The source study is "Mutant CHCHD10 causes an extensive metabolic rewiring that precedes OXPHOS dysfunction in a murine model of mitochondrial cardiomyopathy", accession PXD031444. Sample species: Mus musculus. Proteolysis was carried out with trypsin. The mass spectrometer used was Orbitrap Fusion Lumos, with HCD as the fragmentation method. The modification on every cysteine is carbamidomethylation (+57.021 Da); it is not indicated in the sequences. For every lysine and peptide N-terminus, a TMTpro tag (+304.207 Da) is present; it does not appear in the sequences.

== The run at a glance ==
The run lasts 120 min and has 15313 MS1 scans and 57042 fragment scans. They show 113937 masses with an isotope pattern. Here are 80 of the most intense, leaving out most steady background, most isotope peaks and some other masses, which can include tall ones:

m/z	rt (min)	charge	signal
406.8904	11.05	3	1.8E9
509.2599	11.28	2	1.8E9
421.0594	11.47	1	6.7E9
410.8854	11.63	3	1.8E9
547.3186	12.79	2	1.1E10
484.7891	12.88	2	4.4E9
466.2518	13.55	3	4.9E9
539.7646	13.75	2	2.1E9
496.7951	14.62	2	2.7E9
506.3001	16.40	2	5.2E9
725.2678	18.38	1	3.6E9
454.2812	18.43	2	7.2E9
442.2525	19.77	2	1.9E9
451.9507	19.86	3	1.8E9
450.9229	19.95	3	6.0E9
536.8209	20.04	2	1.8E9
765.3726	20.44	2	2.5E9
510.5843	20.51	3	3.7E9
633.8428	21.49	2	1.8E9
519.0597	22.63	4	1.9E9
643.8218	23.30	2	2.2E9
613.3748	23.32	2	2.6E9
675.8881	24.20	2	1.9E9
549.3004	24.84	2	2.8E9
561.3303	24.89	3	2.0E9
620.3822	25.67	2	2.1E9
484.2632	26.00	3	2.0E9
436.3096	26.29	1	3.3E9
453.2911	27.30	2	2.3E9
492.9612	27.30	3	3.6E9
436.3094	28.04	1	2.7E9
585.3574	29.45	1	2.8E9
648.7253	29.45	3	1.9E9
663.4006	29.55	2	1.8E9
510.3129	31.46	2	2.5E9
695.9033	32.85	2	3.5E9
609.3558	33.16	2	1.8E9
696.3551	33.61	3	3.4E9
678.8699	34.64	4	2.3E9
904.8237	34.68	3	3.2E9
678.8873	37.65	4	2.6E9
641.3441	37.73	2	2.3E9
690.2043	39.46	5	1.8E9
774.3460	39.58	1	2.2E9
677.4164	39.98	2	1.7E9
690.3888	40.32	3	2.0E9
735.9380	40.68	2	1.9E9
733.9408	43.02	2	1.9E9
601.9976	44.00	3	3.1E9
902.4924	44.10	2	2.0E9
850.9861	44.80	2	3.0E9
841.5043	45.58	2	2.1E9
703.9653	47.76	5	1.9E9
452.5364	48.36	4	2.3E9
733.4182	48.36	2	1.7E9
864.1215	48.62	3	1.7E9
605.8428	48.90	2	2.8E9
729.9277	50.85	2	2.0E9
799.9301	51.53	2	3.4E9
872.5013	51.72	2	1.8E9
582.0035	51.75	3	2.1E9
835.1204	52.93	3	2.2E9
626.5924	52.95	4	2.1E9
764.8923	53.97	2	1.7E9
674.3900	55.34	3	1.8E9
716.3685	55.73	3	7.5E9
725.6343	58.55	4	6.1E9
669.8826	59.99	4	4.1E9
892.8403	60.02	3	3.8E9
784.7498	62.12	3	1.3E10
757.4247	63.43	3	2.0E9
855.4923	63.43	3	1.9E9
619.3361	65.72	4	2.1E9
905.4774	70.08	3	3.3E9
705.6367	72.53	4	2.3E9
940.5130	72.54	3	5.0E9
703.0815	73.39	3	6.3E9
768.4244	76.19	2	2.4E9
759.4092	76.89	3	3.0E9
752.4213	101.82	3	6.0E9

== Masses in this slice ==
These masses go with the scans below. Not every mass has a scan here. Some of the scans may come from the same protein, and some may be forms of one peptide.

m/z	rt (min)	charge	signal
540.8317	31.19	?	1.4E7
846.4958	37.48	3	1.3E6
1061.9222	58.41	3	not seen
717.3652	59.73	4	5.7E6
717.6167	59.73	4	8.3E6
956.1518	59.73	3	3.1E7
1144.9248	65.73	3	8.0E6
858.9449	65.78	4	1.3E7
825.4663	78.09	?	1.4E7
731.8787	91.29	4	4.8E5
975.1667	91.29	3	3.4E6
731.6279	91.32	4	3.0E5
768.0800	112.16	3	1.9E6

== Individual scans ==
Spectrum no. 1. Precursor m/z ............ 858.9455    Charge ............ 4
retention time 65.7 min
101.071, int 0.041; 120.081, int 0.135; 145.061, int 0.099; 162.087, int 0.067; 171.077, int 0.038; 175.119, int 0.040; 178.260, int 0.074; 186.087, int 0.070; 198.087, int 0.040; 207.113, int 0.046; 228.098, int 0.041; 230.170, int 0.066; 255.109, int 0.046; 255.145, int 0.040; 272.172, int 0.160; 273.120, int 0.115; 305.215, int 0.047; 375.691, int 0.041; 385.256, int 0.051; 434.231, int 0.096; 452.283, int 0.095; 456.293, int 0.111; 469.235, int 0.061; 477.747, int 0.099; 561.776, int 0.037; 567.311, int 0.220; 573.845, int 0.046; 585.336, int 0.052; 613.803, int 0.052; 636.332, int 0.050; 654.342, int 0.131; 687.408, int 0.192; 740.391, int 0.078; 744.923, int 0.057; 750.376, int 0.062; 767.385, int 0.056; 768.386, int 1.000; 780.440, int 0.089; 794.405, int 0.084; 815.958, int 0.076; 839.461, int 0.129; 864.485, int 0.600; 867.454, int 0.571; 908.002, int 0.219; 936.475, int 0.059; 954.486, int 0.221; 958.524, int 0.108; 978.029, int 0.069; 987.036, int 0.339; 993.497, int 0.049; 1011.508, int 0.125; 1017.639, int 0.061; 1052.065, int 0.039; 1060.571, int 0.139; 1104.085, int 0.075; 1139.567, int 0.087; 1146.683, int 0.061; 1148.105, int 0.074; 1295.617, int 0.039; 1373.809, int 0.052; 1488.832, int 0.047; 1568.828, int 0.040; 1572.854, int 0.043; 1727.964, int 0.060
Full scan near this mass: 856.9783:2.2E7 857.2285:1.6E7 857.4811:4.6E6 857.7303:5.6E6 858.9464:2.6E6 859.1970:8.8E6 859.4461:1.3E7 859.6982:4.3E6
Annotation: y1 = 175.119 | y2 = 272.172 | y3 = 385.256 | y4 = 456.293 | y5 = 585.336 | y6 = 1017.639 | y7 = 1146.683 | y7²⁺ = 573.845 | y9 = 1373.809 | y9²⁺ = 687.408 | y10 = 1488.832 | y10²⁺ = 744.923 | y11²⁺ = 780.440 | y12²⁺ = 815.958 | y13 = 1727.964 | y13²⁺ = 864.485 | y14²⁺ = 908.002 | y15²⁺ = 958.524 | y16²⁺ = 987.036 | y17²⁺ = 1060.571 | y18²⁺ = 1104.085 | b1 = 452.283 | b2 = 567.311 | b3 = 654.342 | b4 = 768.386 | b5 = 867.454 | b6 = 954.486 | b7 = 1011.508 | b8 = 1139.567 | y2-NH3 = 255.145 | y16-H2O²⁺ = 978.029 | y17-NH3²⁺ = 1052.065 | b3-H2O = 636.332 | b4-H2O = 750.376 | b6-H2O = 936.475 | b7-H2O = 993.497 | b10-H2O = 1295.617 | a4 = 740.391 | a5 = 839.461 | SG internal = 145.061 | GQ internal = 186.087 | SGQ-H2O internal = 255.109 | SGQ internal = 273.120 | imm. Q = 101.071 | imm. F = 120.081 | intact tag = 305.215
Peptide call: FDSNVSGQSSFGTSPAADNIEKEALPR - high, 99%
From: OCIA domain-containing protein 1 (Ociad1, Q9CRD0)

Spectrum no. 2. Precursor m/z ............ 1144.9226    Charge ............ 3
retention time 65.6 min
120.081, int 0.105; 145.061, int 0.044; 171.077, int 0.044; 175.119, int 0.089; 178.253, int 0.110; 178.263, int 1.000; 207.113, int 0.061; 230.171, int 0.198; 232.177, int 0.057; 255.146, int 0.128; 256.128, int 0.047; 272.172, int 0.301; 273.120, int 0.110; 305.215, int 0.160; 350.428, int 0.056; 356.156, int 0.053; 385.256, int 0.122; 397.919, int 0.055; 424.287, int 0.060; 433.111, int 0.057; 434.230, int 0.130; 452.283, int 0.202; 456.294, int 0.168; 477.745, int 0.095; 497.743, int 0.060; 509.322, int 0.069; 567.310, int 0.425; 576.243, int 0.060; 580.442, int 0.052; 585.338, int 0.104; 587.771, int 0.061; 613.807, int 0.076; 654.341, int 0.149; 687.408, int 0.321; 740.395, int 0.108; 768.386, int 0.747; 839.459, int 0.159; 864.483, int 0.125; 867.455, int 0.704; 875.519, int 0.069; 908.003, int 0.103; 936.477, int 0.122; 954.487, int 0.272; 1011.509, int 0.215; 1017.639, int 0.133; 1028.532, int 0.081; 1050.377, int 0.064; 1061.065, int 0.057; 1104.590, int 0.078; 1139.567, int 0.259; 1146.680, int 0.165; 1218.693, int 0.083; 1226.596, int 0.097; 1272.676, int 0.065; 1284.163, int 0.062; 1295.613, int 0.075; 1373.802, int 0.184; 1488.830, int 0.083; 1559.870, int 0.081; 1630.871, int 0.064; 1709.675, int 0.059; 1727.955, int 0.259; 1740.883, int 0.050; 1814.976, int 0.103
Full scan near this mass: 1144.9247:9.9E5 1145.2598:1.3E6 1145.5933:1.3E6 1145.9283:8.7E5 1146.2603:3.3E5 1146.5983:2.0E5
The same neutral mass as scan 1, at another charge and at about the same time. Recurring here: that scan's y6, y7, y9, y9²⁺, y10, y13, y13²⁺ and y14²⁺.
Annotation: y1 = 175.119 | y2 = 272.172 | y3 = 385.256 | y4 = 456.294 | y5 = 585.338 | y6 = 1017.639 | y6²⁺ = 509.322 | y7 = 1146.680 | y9 = 1373.802 | y9²⁺ = 687.408 | y10 = 1488.830 | y11 = 1559.870 | y13 = 1727.955 | y13²⁺ = 864.483 | y14²⁺ = 908.003 | b1 = 452.283 | b2 = 567.310 | b3 = 654.341 | b4 = 768.386 | b5 = 867.455 | b6 = 954.487 | b7 = 1011.509 | b8 = 1139.567 | b9 = 1226.596 | y2-NH3 = 255.146 | b6-H2O = 936.477 | b10-H2O = 1295.613 | a1 = 424.287 | a4 = 740.395 | a5 = 839.459 | SG internal = 145.061 | SPA internal = 256.128 | SGQ internal = 273.120 | imm. F = 120.081 | intact tag = 305.215
Peptide call: FDSNVSGQSSFGTSPAADNIEKEALPR - high, 99%
From: OCIA domain-containing protein 1 (Ociad1, Q9CRD0)

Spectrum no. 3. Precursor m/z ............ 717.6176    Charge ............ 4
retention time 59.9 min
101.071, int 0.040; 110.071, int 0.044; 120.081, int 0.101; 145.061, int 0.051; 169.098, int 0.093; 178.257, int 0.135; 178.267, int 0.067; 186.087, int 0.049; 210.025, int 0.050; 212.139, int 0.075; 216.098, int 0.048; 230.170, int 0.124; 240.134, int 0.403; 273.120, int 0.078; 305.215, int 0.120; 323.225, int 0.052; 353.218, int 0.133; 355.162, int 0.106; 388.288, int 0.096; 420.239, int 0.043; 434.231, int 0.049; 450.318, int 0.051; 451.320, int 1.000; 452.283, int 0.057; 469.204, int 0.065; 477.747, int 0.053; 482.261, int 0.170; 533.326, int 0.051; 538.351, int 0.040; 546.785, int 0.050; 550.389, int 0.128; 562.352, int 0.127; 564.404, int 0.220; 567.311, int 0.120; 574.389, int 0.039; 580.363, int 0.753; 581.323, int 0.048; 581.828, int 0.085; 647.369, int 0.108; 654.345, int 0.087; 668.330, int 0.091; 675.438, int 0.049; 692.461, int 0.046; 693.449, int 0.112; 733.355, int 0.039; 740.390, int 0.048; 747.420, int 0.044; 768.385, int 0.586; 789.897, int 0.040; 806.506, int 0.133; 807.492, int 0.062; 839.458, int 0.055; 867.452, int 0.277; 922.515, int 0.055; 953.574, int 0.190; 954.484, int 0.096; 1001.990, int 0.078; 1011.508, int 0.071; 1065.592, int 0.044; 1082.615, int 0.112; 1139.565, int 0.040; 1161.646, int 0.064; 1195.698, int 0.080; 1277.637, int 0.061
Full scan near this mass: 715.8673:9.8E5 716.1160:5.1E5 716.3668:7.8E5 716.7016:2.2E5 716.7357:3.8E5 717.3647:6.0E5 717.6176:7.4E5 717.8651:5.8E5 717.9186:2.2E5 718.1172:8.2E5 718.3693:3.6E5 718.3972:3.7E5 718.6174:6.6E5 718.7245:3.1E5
Annotation: y1 = 451.320 | y2 = 580.363 | y3 = 693.449 | y4 = 807.492 | y5 = 922.515 | y8 = 1161.646 | y8²⁺ = 581.323 | b1 = 452.283 | b2 = 567.311 | b3 = 654.345 | b4 = 768.385 | b5 = 867.452 | b6 = 954.484 | b7 = 1011.508 | b8 = 1139.565 | y2-H2O = 562.352 | y3-H2O = 675.438 | a4 = 740.390 | a5 = 839.458 | SG internal = 145.061 | PA internal = 169.098 | GQ internal = 186.087 | QS internal = 216.098 | PAA internal = 240.134 | SGQ internal = 273.120 | PAAD internal = 355.162 | PAADN internal = 469.204 | imm. Q = 101.071 | imm. F = 120.081 | intact tag = 305.215 | y8²⁺ isotope = 581.828
Peptide call: FDSNVSGQSSFGTSPAADNIEK selected as M+1 - high, 99%
From: OCIA domain-containing protein 1 (Ociad1, Q9CRD0)

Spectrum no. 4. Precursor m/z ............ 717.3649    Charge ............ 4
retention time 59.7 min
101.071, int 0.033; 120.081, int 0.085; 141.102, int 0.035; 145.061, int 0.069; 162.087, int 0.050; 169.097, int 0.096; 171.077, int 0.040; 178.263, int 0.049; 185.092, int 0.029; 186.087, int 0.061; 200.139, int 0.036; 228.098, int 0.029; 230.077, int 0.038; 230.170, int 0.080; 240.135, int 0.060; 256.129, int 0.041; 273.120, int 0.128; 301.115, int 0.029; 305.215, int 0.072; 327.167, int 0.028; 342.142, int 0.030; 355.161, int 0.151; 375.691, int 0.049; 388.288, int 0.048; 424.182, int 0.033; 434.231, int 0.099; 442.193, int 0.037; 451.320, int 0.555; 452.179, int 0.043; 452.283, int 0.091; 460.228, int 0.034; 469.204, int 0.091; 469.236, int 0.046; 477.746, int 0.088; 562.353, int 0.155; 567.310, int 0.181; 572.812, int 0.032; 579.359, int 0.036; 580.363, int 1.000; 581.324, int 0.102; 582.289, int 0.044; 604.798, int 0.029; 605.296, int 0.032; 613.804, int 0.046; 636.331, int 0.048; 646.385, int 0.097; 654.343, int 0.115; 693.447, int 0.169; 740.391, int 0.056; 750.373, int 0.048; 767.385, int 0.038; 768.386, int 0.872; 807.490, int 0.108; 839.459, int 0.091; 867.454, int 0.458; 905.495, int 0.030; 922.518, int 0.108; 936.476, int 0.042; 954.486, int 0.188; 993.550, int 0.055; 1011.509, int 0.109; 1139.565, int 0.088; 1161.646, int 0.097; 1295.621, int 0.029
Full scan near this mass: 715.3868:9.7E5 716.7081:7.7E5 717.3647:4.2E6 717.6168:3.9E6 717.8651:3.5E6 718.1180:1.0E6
Relative to scan 2, this peptide measures about 566.32 Da lighter. Recurring here: that scan's b1, b2, b3, b4, b5, b6, b7 and b8. Shifted by that mass: that scan's y6 to 451.320 (y1 here), y7 to 580.363 (y2 here), y9 to 807.490 (y4 here), y10 to 922.518 (y5 here), y11 to 993.550 (y6 here).
Annotation: y1 = 451.320 | y2 = 580.363 | y3 = 693.447 | y4 = 807.490 | y5 = 922.518 | y6 = 993.550 | y8 = 1161.646 | y8²⁺ = 581.324 | b1 = 452.283 | b2 = 567.310 | b3 = 654.343 | b4 = 768.386 | b5 = 867.454 | b6 = 954.486 | b7 = 1011.509 | b8 = 1139.565 | y2-H2O = 562.353 | y5-NH3 = 905.495 | y8-NH3²⁺ = 572.812 | b3-H2O = 636.331 | b4-H2O = 750.373 | b6-H2O = 936.476 | b10-H2O = 1295.621 | a4 = 740.391 | a5 = 839.459 | PA-CO internal = 141.102 | SG internal = 145.061 | PA internal = 169.097 | SP internal = 185.092 | GQ internal = 186.087 | DN internal = 230.077 | PAA internal = 240.135 | SPA internal = 256.129 | SGQ internal = 273.120 | ADN internal = 301.115 | SPAA internal = 327.167 | PAAD internal = 355.161 | PAADN internal = 469.204 | PAADNI internal = 582.289 | imm. Q = 101.071 | imm. F = 120.081 | intact tag = 305.215
Peptide call: FDSNVSGQSSFGTSPAADNIEK - high, 99%
From: OCIA domain-containing protein 1 (Ociad1, Q9CRD0)

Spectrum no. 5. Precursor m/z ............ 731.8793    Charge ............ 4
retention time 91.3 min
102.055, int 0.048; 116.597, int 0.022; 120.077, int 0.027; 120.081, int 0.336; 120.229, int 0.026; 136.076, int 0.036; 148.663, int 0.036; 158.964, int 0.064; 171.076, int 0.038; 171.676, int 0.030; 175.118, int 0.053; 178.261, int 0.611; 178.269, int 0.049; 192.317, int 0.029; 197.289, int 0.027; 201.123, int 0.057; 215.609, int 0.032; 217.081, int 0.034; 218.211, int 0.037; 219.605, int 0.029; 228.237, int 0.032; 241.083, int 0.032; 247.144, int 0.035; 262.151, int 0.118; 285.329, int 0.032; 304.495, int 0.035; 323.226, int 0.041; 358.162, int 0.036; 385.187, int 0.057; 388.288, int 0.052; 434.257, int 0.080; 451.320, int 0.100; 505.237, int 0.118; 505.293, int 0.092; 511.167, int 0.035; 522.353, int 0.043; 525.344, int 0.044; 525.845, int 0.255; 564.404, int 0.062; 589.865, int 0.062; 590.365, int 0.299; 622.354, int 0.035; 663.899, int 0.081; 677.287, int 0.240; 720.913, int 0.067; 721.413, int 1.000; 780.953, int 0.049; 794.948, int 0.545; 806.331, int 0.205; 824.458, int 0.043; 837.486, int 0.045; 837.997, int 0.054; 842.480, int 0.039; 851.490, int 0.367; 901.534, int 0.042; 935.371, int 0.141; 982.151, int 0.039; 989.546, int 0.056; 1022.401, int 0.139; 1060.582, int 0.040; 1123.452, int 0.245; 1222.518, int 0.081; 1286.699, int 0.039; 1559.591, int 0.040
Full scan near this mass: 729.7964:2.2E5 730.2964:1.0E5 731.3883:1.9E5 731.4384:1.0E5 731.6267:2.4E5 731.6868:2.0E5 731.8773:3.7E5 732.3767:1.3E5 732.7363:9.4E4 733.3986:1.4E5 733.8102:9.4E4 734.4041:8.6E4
Annotation: y1 = 175.118 | y2 = 262.151 | y4 = 505.237 | y6 = 677.287 | y7 = 806.331 | y8 = 935.371 | y9 = 1022.401 | y10 = 1123.452 | y11 = 1222.518 | b1 = 434.257 | b2 = 505.293 | b4²⁺ = 525.845 | b5²⁺ = 590.365 | b6²⁺ = 663.899 | b7²⁺ = 721.413 | b8²⁺ = 794.948 | b9²⁺ = 851.490 | b9-H2O²⁺ = 842.480 | VT internal = 201.123 | SE internal = 217.081 | imm. E = 102.055 | imm. F = 120.081
Peptide call: EALKEFDFLVTSEEGDNESR selected as M+1 - high, 99%
From: Striatin (Strn, O55106)

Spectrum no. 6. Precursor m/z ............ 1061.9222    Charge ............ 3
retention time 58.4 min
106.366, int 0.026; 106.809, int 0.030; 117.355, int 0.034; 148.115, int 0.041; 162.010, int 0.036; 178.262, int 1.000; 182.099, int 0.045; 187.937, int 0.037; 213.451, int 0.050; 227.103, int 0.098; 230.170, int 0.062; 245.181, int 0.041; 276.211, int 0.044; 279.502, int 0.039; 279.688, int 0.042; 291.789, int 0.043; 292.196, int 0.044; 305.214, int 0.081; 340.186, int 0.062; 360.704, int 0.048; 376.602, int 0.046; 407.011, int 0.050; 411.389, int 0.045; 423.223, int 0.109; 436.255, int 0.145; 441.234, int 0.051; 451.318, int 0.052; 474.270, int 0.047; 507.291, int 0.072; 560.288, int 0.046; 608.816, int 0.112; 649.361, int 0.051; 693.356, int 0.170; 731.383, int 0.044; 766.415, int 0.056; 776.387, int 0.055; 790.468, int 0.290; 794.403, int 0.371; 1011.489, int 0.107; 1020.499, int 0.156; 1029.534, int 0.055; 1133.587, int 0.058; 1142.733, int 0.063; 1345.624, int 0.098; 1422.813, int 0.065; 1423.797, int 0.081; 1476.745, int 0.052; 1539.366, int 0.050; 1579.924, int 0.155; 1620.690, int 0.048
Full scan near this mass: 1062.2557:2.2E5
Annotation: y1 = 451.318 | y5 = 1142.733 | y9 = 1579.924 | y9²⁺ = 790.468 | b1 = 436.255 | b2 = 507.291 | b4 = 693.356 | b5 = 794.403 | b7 = 1020.499 | b8 = 1133.587 | b11 = 1476.745 | b5-H2O = 776.387 | PEL internal = 340.186 | TPEL internal = 441.234 | intact tag = 305.214
Peptide call: MAGETPELTLEQPPQDASTKK - high, 99%
From: Apoptosis regulator BAX (Bax, Q07813)

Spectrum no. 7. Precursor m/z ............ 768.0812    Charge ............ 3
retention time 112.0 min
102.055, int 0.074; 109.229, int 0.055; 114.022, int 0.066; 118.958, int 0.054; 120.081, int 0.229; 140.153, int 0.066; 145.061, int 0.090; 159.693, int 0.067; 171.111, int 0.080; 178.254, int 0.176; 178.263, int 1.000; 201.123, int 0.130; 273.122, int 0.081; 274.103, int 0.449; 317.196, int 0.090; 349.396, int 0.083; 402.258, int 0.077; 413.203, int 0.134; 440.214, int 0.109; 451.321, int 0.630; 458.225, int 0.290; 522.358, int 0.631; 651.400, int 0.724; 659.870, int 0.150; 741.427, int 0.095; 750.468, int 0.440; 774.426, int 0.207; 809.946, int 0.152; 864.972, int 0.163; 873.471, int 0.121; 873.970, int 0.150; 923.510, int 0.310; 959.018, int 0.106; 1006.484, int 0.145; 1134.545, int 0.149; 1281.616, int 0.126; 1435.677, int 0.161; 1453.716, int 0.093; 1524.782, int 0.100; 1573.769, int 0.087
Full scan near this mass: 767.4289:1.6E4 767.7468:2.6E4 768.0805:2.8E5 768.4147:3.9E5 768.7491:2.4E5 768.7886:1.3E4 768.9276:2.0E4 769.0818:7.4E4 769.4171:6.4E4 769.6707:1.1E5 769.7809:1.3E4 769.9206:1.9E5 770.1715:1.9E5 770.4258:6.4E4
Annotation: none
Peptide call: unassigned

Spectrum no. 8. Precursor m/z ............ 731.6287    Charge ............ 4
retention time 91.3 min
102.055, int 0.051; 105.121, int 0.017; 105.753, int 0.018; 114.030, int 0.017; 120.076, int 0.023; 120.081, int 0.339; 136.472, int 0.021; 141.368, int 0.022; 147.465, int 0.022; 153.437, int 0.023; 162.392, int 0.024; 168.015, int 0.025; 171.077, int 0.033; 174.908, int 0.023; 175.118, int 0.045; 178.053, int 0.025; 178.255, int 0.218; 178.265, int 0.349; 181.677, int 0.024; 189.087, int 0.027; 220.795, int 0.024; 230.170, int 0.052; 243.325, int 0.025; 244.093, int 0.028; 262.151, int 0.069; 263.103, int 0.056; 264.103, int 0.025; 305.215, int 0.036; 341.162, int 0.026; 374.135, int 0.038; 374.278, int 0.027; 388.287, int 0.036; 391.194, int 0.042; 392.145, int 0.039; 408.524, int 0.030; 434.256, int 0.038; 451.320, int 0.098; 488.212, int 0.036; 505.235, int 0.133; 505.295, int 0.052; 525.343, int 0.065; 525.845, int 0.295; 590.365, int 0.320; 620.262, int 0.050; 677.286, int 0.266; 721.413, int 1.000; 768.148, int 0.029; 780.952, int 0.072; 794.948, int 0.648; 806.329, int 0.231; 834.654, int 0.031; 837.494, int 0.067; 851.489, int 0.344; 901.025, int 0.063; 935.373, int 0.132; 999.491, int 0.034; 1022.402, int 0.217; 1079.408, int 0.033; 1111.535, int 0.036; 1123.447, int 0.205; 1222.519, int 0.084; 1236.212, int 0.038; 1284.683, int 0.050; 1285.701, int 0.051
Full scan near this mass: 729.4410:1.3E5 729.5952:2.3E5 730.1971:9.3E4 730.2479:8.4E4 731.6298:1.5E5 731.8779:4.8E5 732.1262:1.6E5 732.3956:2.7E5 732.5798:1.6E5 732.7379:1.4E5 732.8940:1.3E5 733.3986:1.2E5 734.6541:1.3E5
Annotation: y1 = 175.118 | y2 = 262.151 | y3 = 391.194 | y4 = 505.235 | y5 = 620.262 | y6 = 677.286 | y7 = 806.329 | y8 = 935.373 | y9 = 1022.402 | y10 = 1123.447 | y11 = 1222.519 | b1 = 434.256 | b2 = 505.295 | b4²⁺ = 525.845 | b5²⁺ = 590.365 | b7²⁺ = 721.413 | b8²⁺ = 794.948 | b9²⁺ = 851.489 | b10²⁺ = 901.025 | y4-NH3 = 488.212 | TS-H2O internal = 171.077 | TS internal = 189.087 | NE internal = 244.093 | FD internal = 263.103 | EFD-H2O internal = 374.135 | EFD internal = 392.145 | imm. E = 102.055 | imm. F = 120.081 | intact tag = 305.215
Peptide call: EALKEFDFLVTSEEGDNESR - high, 99%
From: Striatin (Strn, O55106)

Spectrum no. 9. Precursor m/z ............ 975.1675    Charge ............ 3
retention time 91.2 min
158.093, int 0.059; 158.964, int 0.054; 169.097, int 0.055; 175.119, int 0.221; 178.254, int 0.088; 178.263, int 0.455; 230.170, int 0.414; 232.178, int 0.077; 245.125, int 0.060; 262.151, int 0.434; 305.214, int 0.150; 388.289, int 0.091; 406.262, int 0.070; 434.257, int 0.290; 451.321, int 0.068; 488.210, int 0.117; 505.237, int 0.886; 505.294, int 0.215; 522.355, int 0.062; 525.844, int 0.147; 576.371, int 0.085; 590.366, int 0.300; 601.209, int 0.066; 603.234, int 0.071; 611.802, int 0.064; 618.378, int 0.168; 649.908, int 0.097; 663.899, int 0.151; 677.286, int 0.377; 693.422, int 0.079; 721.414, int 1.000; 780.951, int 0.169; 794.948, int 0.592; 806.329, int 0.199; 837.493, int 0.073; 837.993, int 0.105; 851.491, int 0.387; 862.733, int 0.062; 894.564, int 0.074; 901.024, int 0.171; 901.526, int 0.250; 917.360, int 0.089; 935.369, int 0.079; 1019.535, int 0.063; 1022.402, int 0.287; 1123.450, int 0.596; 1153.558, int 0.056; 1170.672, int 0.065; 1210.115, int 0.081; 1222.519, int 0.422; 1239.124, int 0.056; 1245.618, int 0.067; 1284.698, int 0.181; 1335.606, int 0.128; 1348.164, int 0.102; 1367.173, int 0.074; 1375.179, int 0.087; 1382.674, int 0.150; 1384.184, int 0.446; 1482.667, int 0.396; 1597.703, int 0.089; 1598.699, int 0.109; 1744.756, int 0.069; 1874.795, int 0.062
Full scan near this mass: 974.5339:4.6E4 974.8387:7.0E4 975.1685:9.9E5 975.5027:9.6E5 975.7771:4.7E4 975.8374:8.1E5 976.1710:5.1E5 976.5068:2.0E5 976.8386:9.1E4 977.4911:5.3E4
The same neutral mass as scan 8, in a different charge state and at about the same time. Recurring here: scan 8's y2, y4, y6, y7, y8, y9, y10 and y11.
Annotation: y1 = 175.119 | y2 = 262.151 | y4 = 505.237 | y6 = 677.286 | y7 = 806.329 | y8 = 935.369 | y9 = 1022.402 | y10 = 1123.450 | y11 = 1222.519 | y12 = 1335.606 | y13 = 1482.667 | y14 = 1597.703 | y15 = 1744.756 | y17²⁺ = 1153.558 | y19²⁺ = 1245.618 | b1 = 434.257 | b2 = 505.294 | b3 = 618.378 | b4²⁺ = 525.844 | b5²⁺ = 590.366 | b6²⁺ = 663.899 | b7²⁺ = 721.414 | b8²⁺ = 794.948 | b9²⁺ = 851.491 | b10²⁺ = 901.024 | b19²⁺ = 1375.179 | y1-NH3 = 158.093 | y2-NH3 = 245.125 | y4-NH3 = 488.210 | y5-NH3 = 603.234 | y8-H2O = 917.360 | a1 = 406.262 | intact tag = 305.214 | b10²⁺ isotope = 901.526 | y14 isotope = 1598.699
Peptide call: EALKEFDFLVTSEEGDNESR - high, 99%
From: Striatin (Strn, O55106)

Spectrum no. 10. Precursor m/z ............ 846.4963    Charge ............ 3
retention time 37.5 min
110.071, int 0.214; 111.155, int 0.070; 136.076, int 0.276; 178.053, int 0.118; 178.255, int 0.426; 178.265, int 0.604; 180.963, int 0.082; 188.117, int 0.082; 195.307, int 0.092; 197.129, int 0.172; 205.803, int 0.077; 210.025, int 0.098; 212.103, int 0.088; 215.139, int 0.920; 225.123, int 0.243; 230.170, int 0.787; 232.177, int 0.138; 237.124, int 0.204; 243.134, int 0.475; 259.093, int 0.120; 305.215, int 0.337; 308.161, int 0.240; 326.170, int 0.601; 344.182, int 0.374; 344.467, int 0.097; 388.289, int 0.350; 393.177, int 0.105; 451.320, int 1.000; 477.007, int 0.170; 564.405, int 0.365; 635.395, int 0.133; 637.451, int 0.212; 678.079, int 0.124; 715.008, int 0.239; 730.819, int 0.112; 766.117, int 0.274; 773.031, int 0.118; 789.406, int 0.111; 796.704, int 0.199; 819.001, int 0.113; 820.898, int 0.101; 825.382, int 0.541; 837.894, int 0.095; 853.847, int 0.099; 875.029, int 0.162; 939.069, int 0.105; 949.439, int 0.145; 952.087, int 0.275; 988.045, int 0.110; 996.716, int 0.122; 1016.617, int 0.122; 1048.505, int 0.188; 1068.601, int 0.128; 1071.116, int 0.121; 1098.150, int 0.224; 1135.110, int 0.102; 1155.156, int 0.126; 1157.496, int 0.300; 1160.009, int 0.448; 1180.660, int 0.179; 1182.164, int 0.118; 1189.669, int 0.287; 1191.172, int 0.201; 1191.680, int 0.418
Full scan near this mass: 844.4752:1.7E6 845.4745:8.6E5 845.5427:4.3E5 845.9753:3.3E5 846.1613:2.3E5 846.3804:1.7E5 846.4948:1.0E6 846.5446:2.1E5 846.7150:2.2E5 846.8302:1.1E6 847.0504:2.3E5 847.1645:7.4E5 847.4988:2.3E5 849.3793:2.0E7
Annotation: none
Peptide call: unassigned

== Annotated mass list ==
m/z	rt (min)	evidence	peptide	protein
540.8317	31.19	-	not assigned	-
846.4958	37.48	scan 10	not assigned	-
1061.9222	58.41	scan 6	MAGETPELTLEQPPQDASTKK	Bax
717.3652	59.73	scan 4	FDSNVSGQSSFGTSPAADNIEK	Ociad1
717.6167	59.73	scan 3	FDSNVSGQSSFGTSPAADNIEK selected as M+1	Ociad1
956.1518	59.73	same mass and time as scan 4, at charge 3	FDSNVSGQSSFGTSPAADNIEK	Ociad1
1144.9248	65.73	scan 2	FDSNVSGQSSFGTSPAADNIEKEALPR	Ociad1
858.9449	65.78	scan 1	FDSNVSGQSSFGTSPAADNIEKEALPR	Ociad1
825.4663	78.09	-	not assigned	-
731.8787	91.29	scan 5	EALKEFDFLVTSEEGDNESR selected as M+1	Strn
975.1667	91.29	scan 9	EALKEFDFLVTSEEGDNESR	Strn
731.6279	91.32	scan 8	EALKEFDFLVTSEEGDNESR	Strn
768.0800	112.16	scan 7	not assigned	-

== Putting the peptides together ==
- Scans 1, 2, 3 and 4: 2 peptides of OCIA domain-containing protein 1 (Ociad1, Q9CRD0). These scans cover residues 134-160 of its 247 residues.